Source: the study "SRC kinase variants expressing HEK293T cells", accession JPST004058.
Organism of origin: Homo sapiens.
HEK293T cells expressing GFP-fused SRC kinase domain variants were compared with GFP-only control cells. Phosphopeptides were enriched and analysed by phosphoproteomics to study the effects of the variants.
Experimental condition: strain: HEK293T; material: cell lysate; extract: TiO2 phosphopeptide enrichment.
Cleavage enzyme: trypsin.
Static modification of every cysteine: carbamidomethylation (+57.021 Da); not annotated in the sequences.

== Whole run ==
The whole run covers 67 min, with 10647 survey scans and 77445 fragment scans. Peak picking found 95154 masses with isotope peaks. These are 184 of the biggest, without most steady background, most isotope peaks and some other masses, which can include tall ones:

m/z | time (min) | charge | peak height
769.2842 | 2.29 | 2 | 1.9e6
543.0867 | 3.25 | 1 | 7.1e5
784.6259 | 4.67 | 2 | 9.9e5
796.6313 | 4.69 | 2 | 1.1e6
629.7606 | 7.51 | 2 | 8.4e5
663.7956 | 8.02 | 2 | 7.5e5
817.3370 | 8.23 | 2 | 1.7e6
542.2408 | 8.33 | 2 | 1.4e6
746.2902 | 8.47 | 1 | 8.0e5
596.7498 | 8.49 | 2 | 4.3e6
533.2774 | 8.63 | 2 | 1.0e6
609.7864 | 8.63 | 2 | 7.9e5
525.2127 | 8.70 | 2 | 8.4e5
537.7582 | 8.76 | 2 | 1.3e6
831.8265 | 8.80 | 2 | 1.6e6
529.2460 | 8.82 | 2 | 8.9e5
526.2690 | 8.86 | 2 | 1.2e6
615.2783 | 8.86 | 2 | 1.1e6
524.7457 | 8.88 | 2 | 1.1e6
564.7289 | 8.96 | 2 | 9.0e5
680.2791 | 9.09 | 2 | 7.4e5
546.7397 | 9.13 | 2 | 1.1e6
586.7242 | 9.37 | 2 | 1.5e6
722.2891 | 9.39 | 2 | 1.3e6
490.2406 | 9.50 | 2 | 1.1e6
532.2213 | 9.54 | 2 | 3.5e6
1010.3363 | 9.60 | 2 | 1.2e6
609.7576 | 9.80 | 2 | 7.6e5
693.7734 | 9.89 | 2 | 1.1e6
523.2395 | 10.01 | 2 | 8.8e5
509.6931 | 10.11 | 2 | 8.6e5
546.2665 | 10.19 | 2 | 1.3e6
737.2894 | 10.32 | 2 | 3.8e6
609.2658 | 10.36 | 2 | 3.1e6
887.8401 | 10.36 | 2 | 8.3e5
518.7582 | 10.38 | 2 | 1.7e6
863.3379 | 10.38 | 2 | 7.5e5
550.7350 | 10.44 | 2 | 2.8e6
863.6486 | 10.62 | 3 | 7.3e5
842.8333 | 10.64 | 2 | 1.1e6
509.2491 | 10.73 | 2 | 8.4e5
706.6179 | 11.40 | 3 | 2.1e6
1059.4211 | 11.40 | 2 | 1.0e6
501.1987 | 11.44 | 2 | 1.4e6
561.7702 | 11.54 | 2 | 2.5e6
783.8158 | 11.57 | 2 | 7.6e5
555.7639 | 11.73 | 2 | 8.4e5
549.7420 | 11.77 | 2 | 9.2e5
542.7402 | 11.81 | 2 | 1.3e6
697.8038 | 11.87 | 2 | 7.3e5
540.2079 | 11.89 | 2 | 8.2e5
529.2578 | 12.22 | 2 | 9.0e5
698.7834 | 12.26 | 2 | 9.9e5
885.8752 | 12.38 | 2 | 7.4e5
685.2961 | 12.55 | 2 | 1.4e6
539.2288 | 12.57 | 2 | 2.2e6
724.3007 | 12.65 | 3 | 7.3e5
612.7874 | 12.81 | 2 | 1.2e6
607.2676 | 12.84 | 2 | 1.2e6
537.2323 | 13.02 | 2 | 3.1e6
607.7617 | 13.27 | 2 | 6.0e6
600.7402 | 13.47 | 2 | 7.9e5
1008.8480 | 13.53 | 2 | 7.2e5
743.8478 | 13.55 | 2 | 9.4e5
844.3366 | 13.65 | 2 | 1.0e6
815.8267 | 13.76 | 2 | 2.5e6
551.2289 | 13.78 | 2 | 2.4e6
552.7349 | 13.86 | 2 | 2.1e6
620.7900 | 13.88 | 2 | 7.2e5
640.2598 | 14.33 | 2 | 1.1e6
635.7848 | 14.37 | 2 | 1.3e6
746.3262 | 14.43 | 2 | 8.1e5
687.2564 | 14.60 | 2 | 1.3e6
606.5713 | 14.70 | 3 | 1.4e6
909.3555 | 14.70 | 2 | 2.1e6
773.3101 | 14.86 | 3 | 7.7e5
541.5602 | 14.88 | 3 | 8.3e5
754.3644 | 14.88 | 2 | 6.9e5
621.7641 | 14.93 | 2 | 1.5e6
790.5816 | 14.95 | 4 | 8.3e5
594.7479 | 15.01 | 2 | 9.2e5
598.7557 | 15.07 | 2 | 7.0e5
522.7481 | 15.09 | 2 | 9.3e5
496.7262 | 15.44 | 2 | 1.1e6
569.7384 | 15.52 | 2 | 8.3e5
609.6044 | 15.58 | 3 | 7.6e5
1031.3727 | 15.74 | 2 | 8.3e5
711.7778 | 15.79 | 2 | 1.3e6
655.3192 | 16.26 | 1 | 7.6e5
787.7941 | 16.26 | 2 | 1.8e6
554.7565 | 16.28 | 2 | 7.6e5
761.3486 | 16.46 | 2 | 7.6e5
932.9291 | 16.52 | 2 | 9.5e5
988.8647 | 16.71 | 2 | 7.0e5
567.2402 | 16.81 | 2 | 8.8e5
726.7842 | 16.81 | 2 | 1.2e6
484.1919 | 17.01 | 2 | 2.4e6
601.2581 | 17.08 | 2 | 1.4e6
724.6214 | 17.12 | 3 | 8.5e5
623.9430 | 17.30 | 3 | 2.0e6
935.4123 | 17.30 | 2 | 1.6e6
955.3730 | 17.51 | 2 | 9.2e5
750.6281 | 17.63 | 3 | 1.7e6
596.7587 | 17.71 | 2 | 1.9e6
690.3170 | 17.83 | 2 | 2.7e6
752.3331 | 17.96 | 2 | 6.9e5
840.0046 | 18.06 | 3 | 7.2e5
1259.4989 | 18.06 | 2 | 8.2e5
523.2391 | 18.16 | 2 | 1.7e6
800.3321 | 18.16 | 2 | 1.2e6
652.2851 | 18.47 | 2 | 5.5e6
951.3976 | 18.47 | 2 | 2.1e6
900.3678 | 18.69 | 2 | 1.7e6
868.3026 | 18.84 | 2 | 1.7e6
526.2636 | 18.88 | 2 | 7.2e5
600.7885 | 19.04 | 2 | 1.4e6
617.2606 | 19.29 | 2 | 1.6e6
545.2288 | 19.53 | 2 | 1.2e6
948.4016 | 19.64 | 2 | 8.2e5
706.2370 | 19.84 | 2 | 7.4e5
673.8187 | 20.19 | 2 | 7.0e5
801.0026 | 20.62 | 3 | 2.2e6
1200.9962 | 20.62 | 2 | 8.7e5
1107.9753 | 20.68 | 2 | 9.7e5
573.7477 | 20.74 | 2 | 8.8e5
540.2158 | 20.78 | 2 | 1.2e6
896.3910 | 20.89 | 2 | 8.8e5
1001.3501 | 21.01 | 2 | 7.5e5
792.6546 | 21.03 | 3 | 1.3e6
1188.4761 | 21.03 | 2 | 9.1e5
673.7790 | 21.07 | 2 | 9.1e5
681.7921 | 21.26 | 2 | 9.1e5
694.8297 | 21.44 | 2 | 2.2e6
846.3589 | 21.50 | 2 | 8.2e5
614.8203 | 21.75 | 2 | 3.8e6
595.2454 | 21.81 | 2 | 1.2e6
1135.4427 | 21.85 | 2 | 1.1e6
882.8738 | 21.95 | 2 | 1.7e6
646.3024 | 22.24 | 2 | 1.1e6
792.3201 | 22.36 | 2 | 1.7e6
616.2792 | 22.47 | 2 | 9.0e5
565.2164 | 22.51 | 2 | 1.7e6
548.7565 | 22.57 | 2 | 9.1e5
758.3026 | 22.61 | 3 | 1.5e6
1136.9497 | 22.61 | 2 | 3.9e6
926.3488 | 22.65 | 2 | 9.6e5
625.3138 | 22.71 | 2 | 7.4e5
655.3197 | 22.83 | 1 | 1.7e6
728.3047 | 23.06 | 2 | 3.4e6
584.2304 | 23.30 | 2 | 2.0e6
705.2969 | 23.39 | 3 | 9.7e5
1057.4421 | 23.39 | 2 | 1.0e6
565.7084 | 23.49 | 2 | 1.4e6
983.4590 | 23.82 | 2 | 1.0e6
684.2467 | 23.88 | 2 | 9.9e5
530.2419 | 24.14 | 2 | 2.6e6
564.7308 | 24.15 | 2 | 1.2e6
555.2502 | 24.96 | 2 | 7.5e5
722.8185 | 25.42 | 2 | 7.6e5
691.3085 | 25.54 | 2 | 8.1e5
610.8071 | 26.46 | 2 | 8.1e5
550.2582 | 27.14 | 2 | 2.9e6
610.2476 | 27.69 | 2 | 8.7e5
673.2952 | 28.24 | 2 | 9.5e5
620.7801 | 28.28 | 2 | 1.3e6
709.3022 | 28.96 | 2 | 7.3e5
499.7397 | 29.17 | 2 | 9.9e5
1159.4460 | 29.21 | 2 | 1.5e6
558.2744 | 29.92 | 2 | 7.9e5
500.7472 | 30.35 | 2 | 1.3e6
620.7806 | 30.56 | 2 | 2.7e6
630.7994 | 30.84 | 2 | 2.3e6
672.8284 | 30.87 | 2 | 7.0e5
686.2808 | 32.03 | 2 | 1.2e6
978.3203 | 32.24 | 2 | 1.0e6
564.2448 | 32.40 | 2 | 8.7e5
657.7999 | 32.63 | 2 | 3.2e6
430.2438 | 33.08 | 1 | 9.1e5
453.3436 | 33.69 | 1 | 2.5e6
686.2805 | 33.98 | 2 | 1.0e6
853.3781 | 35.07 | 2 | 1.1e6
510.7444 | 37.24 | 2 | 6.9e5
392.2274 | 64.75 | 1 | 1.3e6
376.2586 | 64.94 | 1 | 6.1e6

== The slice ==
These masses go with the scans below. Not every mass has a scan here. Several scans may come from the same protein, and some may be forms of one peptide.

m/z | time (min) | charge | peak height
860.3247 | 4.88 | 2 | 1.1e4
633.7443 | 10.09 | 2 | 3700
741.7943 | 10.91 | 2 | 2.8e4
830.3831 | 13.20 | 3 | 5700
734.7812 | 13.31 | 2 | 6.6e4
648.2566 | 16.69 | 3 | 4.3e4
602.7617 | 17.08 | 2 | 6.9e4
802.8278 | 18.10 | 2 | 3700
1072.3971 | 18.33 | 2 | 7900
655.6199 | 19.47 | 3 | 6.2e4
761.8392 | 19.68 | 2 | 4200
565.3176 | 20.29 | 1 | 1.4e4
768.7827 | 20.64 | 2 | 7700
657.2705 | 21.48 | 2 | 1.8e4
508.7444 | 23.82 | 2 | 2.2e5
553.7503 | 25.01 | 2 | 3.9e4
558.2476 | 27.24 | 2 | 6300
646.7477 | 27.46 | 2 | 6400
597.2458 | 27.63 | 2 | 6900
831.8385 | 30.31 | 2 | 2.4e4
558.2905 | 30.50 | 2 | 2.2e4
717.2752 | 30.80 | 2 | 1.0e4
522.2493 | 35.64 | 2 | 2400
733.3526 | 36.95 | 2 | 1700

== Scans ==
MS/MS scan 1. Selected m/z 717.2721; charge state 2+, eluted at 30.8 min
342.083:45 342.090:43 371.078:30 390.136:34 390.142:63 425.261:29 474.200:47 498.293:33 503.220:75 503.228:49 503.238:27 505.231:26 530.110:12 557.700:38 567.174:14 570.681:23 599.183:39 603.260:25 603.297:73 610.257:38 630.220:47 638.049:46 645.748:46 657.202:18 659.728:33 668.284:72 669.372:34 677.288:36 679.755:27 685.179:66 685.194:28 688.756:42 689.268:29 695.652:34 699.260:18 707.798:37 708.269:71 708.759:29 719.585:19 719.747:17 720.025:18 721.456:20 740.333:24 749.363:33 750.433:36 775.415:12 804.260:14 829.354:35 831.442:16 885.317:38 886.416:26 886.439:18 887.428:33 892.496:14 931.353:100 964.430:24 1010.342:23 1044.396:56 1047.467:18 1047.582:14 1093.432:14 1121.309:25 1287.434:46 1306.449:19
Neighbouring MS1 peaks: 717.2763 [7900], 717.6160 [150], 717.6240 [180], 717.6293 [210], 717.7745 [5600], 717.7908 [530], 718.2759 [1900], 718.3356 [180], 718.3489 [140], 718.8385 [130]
Ions assigned: 390.142 [y2+ +Y[+79.9663]K], 503.228 [y3+ +L], 749.363 [y5+ +FV], 886.416 [y6+ +H], 688.756 [y9++ +SY[+79.9663]C], 685.179 [b5+], 1044.396 [b8+ +FVL], 1287.434 [b9+ +Y[+79.9663]], 679.755 [y9-H2O++], 530.110 [b4-H2O+], 668.284 [precursor-H3PO4++], 708.269 [precursor-H2O++], 708.759 [precursor-NH3++], 603.260 [FVLY[+79.9663] internal]
Peptide: GSY[+79.9663]CHFVLY[+79.9663]K, 99%

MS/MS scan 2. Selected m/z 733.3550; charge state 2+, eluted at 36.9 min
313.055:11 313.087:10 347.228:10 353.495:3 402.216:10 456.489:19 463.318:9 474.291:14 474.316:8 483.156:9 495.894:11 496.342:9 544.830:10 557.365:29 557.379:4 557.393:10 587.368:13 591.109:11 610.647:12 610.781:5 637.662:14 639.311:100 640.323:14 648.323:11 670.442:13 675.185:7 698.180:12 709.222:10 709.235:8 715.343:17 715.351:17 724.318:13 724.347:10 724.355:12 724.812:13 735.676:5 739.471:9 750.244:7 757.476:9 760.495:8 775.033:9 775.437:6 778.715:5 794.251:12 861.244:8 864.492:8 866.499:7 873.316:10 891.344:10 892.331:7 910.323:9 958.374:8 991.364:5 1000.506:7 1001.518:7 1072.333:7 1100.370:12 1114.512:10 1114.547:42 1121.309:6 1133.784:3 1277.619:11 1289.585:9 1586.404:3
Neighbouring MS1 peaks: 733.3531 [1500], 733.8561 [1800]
Ions assigned: 347.228 [y3+ +TVK], 557.365 [y5+ +PI], 670.442 [y6+ +L], 757.476 [y7+ +S], 1000.506 [y8+ +Y[+79.9663]], 1114.547 [y9+ +N], 1277.619 [y10+ +Y], 639.311 [y10++], 709.222 [b5+], 739.471 [y7-H2O+], 724.347 [precursor-H2O++], 1001.518 [y8+ iso1]
Peptide: STYNY[+79.9663]SLPITVK, 99%

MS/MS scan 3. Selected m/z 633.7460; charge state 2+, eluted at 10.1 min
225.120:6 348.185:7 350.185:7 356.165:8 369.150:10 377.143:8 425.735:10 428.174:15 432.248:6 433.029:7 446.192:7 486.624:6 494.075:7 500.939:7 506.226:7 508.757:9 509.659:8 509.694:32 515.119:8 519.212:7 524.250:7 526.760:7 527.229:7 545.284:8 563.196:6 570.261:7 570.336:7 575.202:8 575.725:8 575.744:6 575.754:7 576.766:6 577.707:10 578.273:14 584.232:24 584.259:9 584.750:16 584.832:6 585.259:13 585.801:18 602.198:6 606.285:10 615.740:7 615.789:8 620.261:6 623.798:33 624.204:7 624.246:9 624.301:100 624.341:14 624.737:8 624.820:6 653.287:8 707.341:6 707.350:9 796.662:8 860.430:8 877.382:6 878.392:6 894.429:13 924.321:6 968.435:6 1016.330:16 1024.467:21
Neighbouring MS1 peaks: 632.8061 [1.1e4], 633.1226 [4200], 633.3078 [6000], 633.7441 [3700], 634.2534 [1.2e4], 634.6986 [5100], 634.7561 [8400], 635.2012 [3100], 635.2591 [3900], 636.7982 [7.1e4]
Ions assigned: 432.248 [y4+], 1016.330 [y8+], 563.196 [b4-H2O+], 570.261 [b5-H3PO4+], 584.750 [precursor-H3PO4++], 624.737 [precursor-H2O++]
Peptide: LHS[+79.9663]YSS[+79.9663]PSTK, 20%; or LHSYS[+79.9663]S[+79.9663]PSTK, 20%; or LHS[+79.9663]Y[+79.9663]SSPSTK, 15%; or LHSY[+79.9663]SS[+79.9663]PSTK, 15%

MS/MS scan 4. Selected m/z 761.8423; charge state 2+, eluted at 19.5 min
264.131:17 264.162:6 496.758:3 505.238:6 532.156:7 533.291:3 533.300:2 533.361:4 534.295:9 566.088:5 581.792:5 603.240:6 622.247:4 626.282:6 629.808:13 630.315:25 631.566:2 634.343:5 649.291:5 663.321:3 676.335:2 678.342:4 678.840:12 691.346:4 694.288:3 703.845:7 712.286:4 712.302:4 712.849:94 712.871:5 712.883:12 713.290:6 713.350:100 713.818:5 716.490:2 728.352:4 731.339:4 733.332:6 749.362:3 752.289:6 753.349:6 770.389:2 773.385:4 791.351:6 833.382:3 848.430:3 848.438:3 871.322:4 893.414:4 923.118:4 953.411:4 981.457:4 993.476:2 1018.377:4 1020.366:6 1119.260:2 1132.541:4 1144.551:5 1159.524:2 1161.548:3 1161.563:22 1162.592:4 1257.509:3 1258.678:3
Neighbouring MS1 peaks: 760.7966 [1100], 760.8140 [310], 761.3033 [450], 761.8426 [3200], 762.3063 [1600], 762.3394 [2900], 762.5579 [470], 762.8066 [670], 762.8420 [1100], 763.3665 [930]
Ions assigned: 533.291 [y5+], 634.343 [y6+ +T], 749.362 [y7+ +D], 848.438 [y8+ +V], 1161.563 [y11+ +PES], 629.808 [y12++ +P], 678.342 [y13++ +P], 1144.551 [y11-NH3+], 264.131 [b3-H3PO4+], 676.335 [b7-H3PO4+], 791.351 [b8-H3PO4+], 871.322 [b8-H2O+], 1257.509 [b12-H2O+], 712.849 [precursor-H3PO4++]
Peptide: S[+79.9663]PPPESVDTPTSTK, 99%

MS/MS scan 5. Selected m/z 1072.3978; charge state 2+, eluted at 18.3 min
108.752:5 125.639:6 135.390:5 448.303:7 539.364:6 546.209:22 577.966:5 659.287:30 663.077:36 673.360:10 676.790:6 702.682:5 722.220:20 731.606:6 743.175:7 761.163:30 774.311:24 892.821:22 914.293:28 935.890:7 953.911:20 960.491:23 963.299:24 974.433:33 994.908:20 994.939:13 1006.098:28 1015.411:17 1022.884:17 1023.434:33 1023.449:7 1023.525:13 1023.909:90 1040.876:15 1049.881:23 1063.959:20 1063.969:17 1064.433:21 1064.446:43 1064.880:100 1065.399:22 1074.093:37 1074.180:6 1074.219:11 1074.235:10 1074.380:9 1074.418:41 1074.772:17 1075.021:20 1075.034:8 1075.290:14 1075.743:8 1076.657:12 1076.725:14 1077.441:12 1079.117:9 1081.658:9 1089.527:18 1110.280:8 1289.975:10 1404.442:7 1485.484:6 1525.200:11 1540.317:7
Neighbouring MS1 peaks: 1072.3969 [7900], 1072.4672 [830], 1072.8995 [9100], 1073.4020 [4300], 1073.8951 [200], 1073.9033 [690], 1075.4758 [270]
Ions assigned: 1485.484 [y11+], 892.821 [y14++ +GEI], 546.209 [b5+], 659.287 [b6+ +I], 774.311 [b7+ +D]
Peptide: TEEGEIDY[+79.9663]S[+79.9663]AEEGENRR, 90%

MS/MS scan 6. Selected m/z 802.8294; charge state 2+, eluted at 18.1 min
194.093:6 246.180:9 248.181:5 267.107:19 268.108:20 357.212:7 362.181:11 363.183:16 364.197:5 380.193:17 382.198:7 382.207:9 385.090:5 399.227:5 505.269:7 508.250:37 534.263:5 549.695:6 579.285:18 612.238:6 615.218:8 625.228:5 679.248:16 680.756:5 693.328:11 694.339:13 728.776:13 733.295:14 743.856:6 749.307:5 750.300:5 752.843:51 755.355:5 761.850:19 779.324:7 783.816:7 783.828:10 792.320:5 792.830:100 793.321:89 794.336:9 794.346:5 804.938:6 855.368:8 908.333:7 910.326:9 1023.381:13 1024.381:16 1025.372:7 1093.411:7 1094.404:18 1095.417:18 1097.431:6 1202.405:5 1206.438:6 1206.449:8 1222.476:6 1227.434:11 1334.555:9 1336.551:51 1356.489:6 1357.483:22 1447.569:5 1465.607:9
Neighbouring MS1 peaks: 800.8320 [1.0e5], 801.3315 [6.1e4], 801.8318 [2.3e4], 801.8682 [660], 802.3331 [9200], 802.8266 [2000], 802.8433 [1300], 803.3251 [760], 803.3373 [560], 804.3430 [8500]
Ions assigned: no ion series assigned
Peptide: unidentified

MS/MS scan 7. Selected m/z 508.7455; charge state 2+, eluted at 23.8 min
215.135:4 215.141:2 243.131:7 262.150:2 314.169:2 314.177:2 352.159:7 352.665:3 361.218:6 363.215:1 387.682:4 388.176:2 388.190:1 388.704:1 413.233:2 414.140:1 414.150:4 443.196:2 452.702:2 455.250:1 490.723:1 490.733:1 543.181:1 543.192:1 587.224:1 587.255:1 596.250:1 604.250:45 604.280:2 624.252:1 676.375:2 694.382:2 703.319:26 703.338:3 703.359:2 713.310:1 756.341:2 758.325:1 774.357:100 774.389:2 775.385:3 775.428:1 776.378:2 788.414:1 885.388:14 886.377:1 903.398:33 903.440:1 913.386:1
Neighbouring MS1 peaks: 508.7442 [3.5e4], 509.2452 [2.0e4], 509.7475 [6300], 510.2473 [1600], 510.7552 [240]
Ions assigned: 262.150 [y2+ +SR], 361.218 [y3+ +V], 604.250 [y4+ +Y[+79.9663]], 703.319 [y5+ +V], 352.159 [y5++], 774.357 [y6+ +A], 387.682 [y6++], 903.398 [y7+ +E], 243.131 [b2+ +IE], 314.169 [b3+ +A], 413.233 [b4+ +V], 587.224 [y4-NH3+], 756.341 [y6-H2O+], 885.388 [y7-H2O+], 886.377 [y7-NH3+], 443.196 [y7-H2O++], 215.141 [a2+], 414.140 [AVY[+79.9663] internal], 543.181 [EAVY[+79.9663] internal]
Peptide: IEAVY[+79.9663]VSR, 99%

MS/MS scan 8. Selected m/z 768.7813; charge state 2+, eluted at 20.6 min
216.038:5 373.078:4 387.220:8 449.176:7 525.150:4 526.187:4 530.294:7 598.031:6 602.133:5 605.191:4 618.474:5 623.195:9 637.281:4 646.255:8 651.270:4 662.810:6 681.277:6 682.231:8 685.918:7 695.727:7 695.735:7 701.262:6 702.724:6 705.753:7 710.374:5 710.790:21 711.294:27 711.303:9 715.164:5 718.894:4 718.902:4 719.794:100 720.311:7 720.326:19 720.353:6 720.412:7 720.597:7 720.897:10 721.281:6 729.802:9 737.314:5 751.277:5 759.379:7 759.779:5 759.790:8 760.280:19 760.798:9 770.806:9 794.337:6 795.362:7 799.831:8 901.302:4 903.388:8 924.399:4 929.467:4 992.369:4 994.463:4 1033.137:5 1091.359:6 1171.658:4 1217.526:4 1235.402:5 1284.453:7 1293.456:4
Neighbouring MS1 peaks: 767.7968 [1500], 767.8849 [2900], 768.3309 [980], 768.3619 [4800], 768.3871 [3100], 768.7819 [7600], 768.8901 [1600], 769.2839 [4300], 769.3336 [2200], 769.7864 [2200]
Ions assigned: 737.314 [y5+], 794.337 [y6+ +G], 1284.453 [y10+], 695.727 [b11++], 720.311 [y5-NH3+], 651.270 [y11-H3PO4++], 719.794 [precursor-H3PO4++], 759.779 [precursor-H2O++], 760.280 [precursor-NH3++]
Peptide: HDGS[+79.9663]HEGTVY[+79.9663]FK, 85%

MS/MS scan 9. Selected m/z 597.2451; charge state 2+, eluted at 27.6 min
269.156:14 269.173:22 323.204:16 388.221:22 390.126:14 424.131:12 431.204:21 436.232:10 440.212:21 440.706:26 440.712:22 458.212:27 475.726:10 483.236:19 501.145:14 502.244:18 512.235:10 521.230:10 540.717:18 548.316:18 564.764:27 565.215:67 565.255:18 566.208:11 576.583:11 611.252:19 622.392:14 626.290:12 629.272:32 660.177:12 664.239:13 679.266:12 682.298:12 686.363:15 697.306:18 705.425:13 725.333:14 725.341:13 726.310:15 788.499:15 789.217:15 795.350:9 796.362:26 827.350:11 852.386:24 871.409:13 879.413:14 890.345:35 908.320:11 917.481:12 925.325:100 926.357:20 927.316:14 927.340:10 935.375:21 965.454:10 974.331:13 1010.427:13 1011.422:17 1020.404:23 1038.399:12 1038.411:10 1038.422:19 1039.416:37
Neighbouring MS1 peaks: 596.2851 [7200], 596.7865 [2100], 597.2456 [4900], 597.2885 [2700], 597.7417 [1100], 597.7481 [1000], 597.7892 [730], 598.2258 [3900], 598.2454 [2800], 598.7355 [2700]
Ions assigned: no ion series assigned
Peptide: unidentified

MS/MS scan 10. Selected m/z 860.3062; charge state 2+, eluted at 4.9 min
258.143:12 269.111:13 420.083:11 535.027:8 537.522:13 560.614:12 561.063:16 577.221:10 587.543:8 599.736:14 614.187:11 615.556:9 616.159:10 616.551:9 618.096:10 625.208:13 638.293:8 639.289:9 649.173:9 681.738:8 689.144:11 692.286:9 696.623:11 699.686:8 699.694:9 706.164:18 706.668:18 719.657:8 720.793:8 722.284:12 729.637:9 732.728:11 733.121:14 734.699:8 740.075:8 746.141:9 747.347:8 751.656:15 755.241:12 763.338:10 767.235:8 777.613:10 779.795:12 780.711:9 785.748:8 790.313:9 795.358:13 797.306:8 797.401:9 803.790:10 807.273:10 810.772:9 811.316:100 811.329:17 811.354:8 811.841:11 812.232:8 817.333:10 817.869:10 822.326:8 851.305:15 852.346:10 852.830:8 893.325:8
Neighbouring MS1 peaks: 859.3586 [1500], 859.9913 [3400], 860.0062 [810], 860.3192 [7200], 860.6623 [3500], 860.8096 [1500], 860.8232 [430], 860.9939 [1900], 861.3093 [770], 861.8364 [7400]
Ions assigned: 795.358 [y9+], 577.221 [y11++ +Y[+79.9663]D], 811.316 [precursor-H3PO4++], 851.305 [precursor-H2O++]
Peptide: GGS[+79.9663]REY[+79.9663]DTGGGSSSSR, 55%

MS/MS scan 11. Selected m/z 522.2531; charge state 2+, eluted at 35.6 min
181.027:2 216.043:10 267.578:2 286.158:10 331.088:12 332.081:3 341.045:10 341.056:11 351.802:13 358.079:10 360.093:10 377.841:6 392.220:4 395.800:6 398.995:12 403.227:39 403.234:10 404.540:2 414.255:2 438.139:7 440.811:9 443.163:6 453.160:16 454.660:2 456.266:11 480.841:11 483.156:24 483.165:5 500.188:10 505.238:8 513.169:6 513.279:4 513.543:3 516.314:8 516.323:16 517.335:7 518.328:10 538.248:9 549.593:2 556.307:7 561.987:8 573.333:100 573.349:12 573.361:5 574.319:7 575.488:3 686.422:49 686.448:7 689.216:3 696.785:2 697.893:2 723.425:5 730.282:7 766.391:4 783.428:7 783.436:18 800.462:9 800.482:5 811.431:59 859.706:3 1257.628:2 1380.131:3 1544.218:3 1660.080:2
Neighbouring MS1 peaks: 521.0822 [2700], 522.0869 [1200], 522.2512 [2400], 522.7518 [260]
Ions assigned: 403.227 [y3+ +DLR], 516.314 [y4+ +L], 573.333 [y5+ +G], 686.422 [y6+ +L], 800.462 [y7+ +N], 358.079 [b2+ +Y[+79.9663]N], 556.307 [y5-NH3+], 783.436 [y7-NH3+], 392.220 [y7-NH3++], 341.056 [b2-NH3+], 216.043 [a1+], 443.163 [a3+]
Peptide: Y[+79.9663]NLGLDLR, 99%

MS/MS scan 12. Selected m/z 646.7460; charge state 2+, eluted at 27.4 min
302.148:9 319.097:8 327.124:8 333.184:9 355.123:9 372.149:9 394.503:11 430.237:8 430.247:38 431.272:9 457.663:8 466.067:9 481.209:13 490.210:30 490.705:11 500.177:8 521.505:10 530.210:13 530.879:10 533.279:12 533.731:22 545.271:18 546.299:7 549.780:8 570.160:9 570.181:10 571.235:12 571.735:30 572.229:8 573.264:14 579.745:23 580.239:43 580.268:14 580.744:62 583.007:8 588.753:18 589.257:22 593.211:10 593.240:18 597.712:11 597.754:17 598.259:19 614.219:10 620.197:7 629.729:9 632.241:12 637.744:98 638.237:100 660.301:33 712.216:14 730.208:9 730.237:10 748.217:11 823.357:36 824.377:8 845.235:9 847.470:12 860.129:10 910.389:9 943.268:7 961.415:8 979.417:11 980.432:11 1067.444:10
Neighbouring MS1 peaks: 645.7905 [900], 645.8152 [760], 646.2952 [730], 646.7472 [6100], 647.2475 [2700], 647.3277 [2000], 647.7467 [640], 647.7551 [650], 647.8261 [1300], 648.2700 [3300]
Ions assigned: 430.247 [y3+ +PWK], 545.271 [y4+ +D], 660.301 [y5+ +D], 823.357 [y6+ +Y], 910.389 [y7+ +S], 748.217 [b6+], 979.417 [y8-H3PO4+], 490.210 [y8-H3PO4++], 533.731 [y9-H3PO4++], 372.149 [b4-H3PO4+], 730.208 [b6-H2O+], 845.235 [b7-H2O+], 943.268 [b8-NH3+], 597.754 [precursor-H3PO4++], 637.744 [precursor-H2O++], 638.237 [precursor-NH3++], 598.259 [precursor-H3PO4++ iso1]
Peptide: QSS[+79.9663]SYDDPWK, 80%; or QS[+79.9663]SSYDDPWK, 10%

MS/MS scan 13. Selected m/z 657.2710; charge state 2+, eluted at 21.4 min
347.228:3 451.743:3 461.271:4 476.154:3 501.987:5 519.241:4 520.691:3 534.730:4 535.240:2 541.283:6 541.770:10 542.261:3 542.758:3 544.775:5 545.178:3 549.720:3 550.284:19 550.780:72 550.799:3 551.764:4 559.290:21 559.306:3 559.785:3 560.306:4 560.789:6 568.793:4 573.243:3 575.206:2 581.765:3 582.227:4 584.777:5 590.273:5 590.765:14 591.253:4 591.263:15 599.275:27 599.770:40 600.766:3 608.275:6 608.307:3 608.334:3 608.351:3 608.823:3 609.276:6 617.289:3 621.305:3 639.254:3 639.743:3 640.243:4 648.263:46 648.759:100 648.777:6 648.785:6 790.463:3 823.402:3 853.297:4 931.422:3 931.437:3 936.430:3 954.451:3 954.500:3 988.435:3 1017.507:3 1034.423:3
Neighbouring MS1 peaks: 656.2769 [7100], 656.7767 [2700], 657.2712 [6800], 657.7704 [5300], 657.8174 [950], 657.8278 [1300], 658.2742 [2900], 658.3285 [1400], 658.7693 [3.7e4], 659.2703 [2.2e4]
Ions assigned: 347.228 [y3+ +LSK], 461.271 [y4+ +N], 608.334 [y5+ +F], 931.437 [y7+ +S[+79.9663]R], 549.720 [y8++ +S[+79.9663]], 575.206 [b9-H2O++], 608.275 [precursor-H3PO4++], 648.263 [precursor-H2O++], 648.759 [precursor-NH3++]
Peptide: QSS[+79.9663]S[+79.9663]RFNLSK, 85%; or QS[+79.9663]SS[+79.9663]RFNLSK, 10%

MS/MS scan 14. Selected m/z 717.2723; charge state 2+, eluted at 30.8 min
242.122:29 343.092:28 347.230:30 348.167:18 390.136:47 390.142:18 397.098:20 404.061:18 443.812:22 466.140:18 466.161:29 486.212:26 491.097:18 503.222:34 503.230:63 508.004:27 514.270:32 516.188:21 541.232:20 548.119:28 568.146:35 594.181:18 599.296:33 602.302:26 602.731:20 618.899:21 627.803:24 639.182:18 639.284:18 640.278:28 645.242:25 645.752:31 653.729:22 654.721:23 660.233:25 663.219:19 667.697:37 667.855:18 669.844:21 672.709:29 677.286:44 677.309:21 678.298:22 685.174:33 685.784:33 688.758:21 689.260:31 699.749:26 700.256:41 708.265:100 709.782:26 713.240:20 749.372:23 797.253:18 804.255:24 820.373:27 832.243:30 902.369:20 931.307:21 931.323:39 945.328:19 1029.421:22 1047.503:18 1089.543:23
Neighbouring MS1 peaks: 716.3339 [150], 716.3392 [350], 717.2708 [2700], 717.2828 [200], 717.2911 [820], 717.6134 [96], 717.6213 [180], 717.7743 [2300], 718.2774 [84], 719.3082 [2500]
Same precursor as scan 1 and at about the same time. The peaks in common include scan 1's b5+, y2+, y3+, y5+ and y9++.
Ions assigned: 390.142 [y2+ +Y[+79.9663]K], 503.230 [y3+ +L], 602.302 [y4+ +V], 749.372 [y5+ +F], 645.242 [y8++ +Y[+79.9663]CH], 688.758 [y9++ +S], 548.119 [b4+], 685.174 [b5+ +H], 343.092 [b5++], 832.243 [b6+ +F], 931.323 [b7+ +V], 466.161 [b7++], 1029.421 [y7-NH3+], 804.255 [a6+], 708.265 [precursor-H2O++], 491.097 [SY[+79.9663]C internal], 689.260 [y9++ iso1]
Peptide: GSY[+79.9663]CHFVLY[+79.9663]K, 99%

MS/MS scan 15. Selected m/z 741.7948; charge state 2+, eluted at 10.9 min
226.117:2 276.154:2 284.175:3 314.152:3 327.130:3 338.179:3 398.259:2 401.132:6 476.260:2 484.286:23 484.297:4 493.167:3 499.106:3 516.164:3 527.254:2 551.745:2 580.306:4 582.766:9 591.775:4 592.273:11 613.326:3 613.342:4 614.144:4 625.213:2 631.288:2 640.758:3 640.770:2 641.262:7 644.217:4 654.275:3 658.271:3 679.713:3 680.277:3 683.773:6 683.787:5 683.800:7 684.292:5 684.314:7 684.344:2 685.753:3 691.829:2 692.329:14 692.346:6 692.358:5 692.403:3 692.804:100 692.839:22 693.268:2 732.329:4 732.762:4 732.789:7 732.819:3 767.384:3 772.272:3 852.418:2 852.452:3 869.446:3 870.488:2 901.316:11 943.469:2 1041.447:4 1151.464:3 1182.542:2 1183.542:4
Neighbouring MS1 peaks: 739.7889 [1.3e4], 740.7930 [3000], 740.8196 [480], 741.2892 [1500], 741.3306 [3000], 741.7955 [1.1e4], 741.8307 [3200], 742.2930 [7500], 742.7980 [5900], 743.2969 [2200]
Ions assigned: 284.175 [y2+ +HK], 484.286 [y4+ +SL], 613.326 [y5+ +E], 869.446 [y7+ +QQ], 1151.464 [y9+ +S[+79.9663]D], 640.758 [y10++ +E], 499.106 [b4+], 614.144 [b5+ +D], 852.418 [y7-NH3+], 527.254 [y9-H3PO4++], 1182.542 [y10-H3PO4+], 591.775 [y10-H3PO4++], 401.132 [b4-H3PO4+], 516.164 [b5-H3PO4+], 644.217 [b6-H3PO4+], 772.272 [b7-H3PO4+], 901.316 [b8-H3PO4+], 692.804 [precursor-H3PO4++], 732.789 [precursor-H2O++], 338.179 [SLH internal]
Peptide: SDES[+79.9663]DQQESLHK, 99%

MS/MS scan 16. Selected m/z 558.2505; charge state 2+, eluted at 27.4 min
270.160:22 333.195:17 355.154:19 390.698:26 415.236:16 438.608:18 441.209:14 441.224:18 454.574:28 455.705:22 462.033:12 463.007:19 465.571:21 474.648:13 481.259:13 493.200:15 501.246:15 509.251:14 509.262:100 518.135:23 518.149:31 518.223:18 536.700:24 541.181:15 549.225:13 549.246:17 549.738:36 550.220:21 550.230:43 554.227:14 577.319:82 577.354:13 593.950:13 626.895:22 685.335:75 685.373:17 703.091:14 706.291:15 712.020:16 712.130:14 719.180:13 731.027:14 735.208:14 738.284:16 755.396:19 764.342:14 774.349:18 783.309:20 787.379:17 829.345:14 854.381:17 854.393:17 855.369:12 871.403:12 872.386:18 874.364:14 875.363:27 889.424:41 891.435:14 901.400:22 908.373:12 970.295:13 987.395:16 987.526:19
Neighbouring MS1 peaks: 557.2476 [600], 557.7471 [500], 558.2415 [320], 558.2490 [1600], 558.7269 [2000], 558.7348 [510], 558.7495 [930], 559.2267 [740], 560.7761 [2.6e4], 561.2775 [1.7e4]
Ions assigned: 333.195 [y2+ +WK], 577.319 [y4+ +PF], 987.395 [y7+ +NES[+79.9663]], 783.309 [b6+], 889.424 [y7-H3PO4+], 355.154 [b3-NH3+], 441.209 [b4-H3PO4+], 685.335 [b6-H3PO4+], 871.403 [b7-H3PO4+], 509.262 [precursor-H3PO4++], 549.246 [precursor-H2O++], 549.738 [precursor-NH3++]
Peptide: KNES[+79.9663]PFWK, 98%

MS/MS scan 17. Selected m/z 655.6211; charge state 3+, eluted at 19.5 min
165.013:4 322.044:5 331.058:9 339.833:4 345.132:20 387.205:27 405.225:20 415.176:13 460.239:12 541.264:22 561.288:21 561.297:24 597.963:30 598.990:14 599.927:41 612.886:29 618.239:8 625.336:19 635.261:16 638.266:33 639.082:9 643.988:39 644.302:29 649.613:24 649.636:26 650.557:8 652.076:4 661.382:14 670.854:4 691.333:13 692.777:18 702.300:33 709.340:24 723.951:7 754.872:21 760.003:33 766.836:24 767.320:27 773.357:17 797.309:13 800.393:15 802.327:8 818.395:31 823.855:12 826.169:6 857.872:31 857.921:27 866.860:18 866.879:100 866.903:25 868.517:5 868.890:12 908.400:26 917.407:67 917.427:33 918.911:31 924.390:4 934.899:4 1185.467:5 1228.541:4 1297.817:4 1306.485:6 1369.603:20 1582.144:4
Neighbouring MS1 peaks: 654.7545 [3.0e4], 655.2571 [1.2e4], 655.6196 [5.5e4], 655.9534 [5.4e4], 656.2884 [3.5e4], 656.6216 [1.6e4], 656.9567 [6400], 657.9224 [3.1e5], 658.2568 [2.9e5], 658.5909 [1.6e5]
Ions assigned: 460.239 [y4+], 561.288 [y5+ +T], 702.300 [y12++], 866.879 [y15++ +SLE], 917.407 [y16++ +T], 638.266 [b11++], 773.357 [y7-H3PO4+], 857.872 [y15-H2O++], 908.400 [y16-H2O++], 649.613 [precursor-H2O+++]
Peptide: MTSLETKTSDT[+79.9663]ETEPSK, 50%; or MTSLETKTS[+79.9663]DTETEPSK, 30%; or MTSLETKT[+79.9663]SDTETEPSK, 10%; or MTSLET[+79.9663]KTSDTETEPSK, 5%

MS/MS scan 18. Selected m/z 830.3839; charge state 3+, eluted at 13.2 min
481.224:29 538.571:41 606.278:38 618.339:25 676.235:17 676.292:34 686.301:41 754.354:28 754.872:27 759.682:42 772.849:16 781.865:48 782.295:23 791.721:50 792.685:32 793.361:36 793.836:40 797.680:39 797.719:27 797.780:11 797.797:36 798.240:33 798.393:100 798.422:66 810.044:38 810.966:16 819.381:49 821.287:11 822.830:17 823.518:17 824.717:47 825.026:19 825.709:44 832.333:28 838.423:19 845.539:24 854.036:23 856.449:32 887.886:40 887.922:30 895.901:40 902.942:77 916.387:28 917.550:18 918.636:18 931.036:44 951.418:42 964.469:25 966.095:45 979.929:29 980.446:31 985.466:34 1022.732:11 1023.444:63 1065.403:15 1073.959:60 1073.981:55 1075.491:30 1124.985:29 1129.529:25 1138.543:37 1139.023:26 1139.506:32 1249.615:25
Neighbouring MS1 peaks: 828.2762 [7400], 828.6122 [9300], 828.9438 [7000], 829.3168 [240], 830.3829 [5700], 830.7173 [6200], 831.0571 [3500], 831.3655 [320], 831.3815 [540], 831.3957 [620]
Ions assigned: 951.418 [y17++], 979.929 [y18++ +G], 1023.444 [y19++ +S], 792.685 [y22+++ +TQT], 1065.403 [y10-NH3+], 1249.615 [y12-H3PO4+], 797.719 [precursor-H3PO4+++]
Peptide: LTQTSGQSTHTHKEPAS[+79.9663]GDEGIK, 80%

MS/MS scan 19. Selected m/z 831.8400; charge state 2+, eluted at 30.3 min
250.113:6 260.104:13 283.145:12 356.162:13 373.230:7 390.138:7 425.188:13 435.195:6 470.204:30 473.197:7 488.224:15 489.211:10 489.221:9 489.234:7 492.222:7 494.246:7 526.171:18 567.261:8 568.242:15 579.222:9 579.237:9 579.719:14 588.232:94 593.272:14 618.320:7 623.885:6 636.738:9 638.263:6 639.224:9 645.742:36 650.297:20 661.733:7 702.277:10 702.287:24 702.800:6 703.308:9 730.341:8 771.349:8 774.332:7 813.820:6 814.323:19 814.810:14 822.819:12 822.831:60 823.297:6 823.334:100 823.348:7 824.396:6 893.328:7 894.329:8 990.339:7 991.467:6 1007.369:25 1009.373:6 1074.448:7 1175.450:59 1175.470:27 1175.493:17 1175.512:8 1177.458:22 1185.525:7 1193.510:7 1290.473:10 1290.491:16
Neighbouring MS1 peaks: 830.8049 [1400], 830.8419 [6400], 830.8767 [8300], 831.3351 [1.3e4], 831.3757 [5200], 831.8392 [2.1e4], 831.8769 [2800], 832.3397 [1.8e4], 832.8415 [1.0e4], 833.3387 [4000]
Ions assigned: 435.195 [y3+ +MER], 492.222 [y4+ +G], 593.272 [y5+ +T], 650.297 [y6+ +G], 893.328 [y7+ +Y[+79.9663]], 1007.369 [y8+ +N], 1175.450 [y10+ +PA], 588.232 [y10++], 1290.491 [y11+ +D], 645.742 [y11++], 702.287 [y12++ +L], 260.104 [b2+ +QM], 488.224 [b4+ +LD], 990.339 [y8-NH3+], 579.222 [y10-H2O++], 579.719 [y10-NH3++], 636.738 [y11-H2O++], 356.162 [b3-NH3+], 470.204 [b4-H2O+], 567.261 [b5-H2O+], 568.242 [b5-NH3+], 822.831 [precursor-H2O++], 823.334 [precursor-NH3++], 526.171 [PANY[+79.9663] internal], 894.329 [y7+ iso1]
Peptide: QMLDPANY[+79.9663]GTGMER, 99%

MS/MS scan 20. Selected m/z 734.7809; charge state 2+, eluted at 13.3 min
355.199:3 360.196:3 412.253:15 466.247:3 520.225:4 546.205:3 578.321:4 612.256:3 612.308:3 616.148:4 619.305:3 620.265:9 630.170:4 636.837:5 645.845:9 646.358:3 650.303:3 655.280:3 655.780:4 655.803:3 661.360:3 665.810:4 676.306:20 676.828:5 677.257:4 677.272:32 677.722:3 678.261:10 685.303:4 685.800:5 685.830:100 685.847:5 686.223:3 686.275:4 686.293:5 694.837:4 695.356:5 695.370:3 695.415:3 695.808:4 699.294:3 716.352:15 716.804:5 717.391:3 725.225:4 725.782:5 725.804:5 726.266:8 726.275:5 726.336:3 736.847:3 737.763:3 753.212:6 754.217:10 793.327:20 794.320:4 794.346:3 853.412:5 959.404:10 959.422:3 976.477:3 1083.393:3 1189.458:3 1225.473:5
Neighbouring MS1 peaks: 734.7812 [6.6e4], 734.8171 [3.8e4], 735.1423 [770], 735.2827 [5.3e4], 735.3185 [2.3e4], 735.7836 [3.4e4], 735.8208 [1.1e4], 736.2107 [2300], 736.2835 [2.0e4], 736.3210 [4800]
Ions assigned: 360.196 [y3+ +ANR], 520.225 [y4+ +C], 619.305 [y5+ +V], 716.352 [y6+ +P], 853.412 [y7+ +H], 677.272 [y10++ +PY[+79.9663]C], 616.148 [b4+], 753.212 [b5+ +H], 685.800 [precursor-H3PO4++], 725.782 [precursor-H2O++], 726.266 [precursor-NH3++]
Peptide: DPY[+79.9663]CHPVCANR, 99%

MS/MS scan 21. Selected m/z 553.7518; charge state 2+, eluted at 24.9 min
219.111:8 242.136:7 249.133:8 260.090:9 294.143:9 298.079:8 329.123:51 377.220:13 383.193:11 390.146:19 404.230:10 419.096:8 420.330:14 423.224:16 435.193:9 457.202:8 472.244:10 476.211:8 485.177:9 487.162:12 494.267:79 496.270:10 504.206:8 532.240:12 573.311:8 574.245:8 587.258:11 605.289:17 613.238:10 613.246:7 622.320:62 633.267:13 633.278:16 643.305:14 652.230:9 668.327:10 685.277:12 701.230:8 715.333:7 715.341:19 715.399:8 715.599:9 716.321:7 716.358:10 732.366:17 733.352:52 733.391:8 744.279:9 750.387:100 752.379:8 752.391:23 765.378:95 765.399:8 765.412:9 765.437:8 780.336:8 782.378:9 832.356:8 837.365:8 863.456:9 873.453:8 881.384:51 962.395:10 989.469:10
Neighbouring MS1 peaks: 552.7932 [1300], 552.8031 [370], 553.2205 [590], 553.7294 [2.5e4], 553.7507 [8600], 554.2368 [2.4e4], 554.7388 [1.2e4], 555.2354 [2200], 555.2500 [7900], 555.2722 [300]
Ions assigned: 423.224 [y3+ +FEK], 494.267 [y4+ +A], 622.320 [y5+ +Q], 750.387 [y6+ +Q], 863.456 [y7+ +L], 485.177 [b3+ +Y[+79.9663]LQ], 613.238 [b4+ +Q], 605.289 [y5-NH3+], 732.366 [y6-H2O+], 733.352 [y6-NH3+], 329.123 [a2+], 476.211 [QAFE internal]
Peptide: Y[+79.9663]LQQAFEK, 99%

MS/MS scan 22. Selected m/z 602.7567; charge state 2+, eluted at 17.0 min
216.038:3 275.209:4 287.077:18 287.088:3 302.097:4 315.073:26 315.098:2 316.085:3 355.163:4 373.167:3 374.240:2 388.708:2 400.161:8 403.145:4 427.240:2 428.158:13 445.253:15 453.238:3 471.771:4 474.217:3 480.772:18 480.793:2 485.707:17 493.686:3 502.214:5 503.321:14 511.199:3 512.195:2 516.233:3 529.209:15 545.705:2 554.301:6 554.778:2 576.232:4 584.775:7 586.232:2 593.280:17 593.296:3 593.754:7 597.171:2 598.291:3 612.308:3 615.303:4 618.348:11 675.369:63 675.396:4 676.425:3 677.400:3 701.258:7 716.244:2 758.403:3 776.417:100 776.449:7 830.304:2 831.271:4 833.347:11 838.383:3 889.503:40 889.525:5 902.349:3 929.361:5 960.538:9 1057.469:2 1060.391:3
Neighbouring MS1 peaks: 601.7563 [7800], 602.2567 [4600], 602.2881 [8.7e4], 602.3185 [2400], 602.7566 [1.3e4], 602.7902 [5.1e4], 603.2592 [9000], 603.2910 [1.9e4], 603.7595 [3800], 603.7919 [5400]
Ions assigned: 374.240 [y3+ +VQK], 833.347 [y6+ +TY[+79.9663]D], 485.707 [y7++ +H], 716.244 [b5+], 831.271 [b6+ +D], 593.754 [precursor-H2O++]
Peptide: SFHTY[+79.9663]DVQK, 85%

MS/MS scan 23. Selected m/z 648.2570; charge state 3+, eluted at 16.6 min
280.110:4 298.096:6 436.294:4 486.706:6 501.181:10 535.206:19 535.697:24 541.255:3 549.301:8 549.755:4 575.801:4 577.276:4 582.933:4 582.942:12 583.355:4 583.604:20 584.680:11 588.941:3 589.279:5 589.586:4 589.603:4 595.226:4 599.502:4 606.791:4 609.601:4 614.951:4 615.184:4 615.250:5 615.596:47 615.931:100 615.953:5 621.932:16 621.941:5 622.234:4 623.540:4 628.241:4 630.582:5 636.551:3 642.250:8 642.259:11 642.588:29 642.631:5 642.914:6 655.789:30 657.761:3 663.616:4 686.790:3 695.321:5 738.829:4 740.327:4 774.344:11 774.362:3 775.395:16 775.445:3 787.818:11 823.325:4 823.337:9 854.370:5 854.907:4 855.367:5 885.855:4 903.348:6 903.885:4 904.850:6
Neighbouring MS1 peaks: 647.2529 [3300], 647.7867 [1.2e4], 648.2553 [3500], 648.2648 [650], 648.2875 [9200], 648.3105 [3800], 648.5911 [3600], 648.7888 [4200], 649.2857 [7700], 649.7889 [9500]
Ions assigned: 549.301 [y5+], 775.395 [y7+ +PE], 549.755 [y9++ +RS[+79.9663]], 655.789 [y11++ +PD], 787.818 [y13++ +PS[+79.9663]], 823.337 [y14++ +A], 903.348 [y15++ +C], 298.096 [b2+ +HC], 501.181 [b8++], 584.680 [b9++ +S[+79.9663]], 606.791 [y11-H3PO4++], 738.829 [y13-H3PO4++], 774.344 [y14-H3PO4++], 854.370 [y15-H3PO4++], 535.206 [b5-H3PO4+], 615.184 [b5-H2O+], 535.697 [b9-H3PO4++], 615.596 [precursor-H3PO4+++], 642.250 [precursor-H2O+++], 642.588 [precursor-NH3+++], 615.931 [precursor-H3PO4+++ iso1]
Peptide: HCAPS[+79.9663]PDRS[+79.9663]PELSSSR, 99%

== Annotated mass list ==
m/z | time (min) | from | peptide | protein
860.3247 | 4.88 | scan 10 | GGS[+79.9663]REY[+79.9663]DTGGGSSSSR (uncertain) | RBM15, if the peptide is right
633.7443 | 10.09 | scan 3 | LHS[+79.9663]YSS[+79.9663]PSTK (only a guess) | RBM15, if the peptide is right
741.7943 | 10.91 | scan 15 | SDES[+79.9663]DQQESLHK | EIF2B2
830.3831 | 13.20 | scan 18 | LTQTSGQSTHTHKEPAS[+79.9663]GDEGIK (uncertain) | MKI67, if the peptide is right
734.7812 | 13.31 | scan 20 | DPY[+79.9663]CHPVCANR | GTF3C5
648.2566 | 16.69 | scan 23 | HCAPS[+79.9663]PDRS[+79.9663]PELSSSR | RBM15
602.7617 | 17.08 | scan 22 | SFHTY[+79.9663]DVQK | WDR36
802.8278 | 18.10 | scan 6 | not assigned | -
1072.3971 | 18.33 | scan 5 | TEEGEIDY[+79.9663]S[+79.9663]AEEGENRR | HNRNPLL
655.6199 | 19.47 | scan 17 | MTSLETKTSDT[+79.9663]ETEPSK (site uncertain) | MKI67
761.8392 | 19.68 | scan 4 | S[+79.9663]PPPESVDTPTSTK | MKI67
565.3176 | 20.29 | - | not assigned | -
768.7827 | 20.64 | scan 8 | HDGS[+79.9663]HEGTVY[+79.9663]FK | TBCE
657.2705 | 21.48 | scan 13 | QSS[+79.9663]S[+79.9663]RFNLSK (site uncertain) | PPP2R5D
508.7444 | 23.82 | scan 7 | IEAVY[+79.9663]VSR | RBM15
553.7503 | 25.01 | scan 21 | Y[+79.9663]LQQAFEK | ZNF281
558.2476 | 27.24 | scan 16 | KNES[+79.9663]PFWK | MKI67
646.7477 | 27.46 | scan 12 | QSS[+79.9663]SYDDPWK (site uncertain) | REPS1
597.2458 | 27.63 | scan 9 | not assigned | -
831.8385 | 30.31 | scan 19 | QMLDPANY[+79.9663]GTGMER | MKI67
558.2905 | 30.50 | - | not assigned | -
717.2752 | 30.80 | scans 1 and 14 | GSY[+79.9663]CHFVLY[+79.9663]K | PUS7
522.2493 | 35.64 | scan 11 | Y[+79.9663]NLGLDLR | GLUD2 (or a close relative)
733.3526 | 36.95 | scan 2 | STYNY[+79.9663]SLPITVK | GTF3C5

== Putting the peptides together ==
- Scans 2 and 20: 2 peptides of General transcription factor 3C polypeptide 5 (GTF3C5, Q9Y5Q8). These scans cover residues 68-78 and 343-354 of its 519 residues.
- Scans 4, 16, 17 and 19: 4 peptides of Proliferation marker protein Ki-67 (MKI67, P46013). These scans cover residues 232-239, 851-867, 1131-1144 and 2048-2061 of its 3256 residues. Scan 18 may belong here too.
- Scans 7 and 23: 2 peptides of RNA-binding protein 15 (RBM15, Q96T37). These scans cover residues 247-254 and 666-681 of its 977 residues. Scans 3 and 10 may belong here too.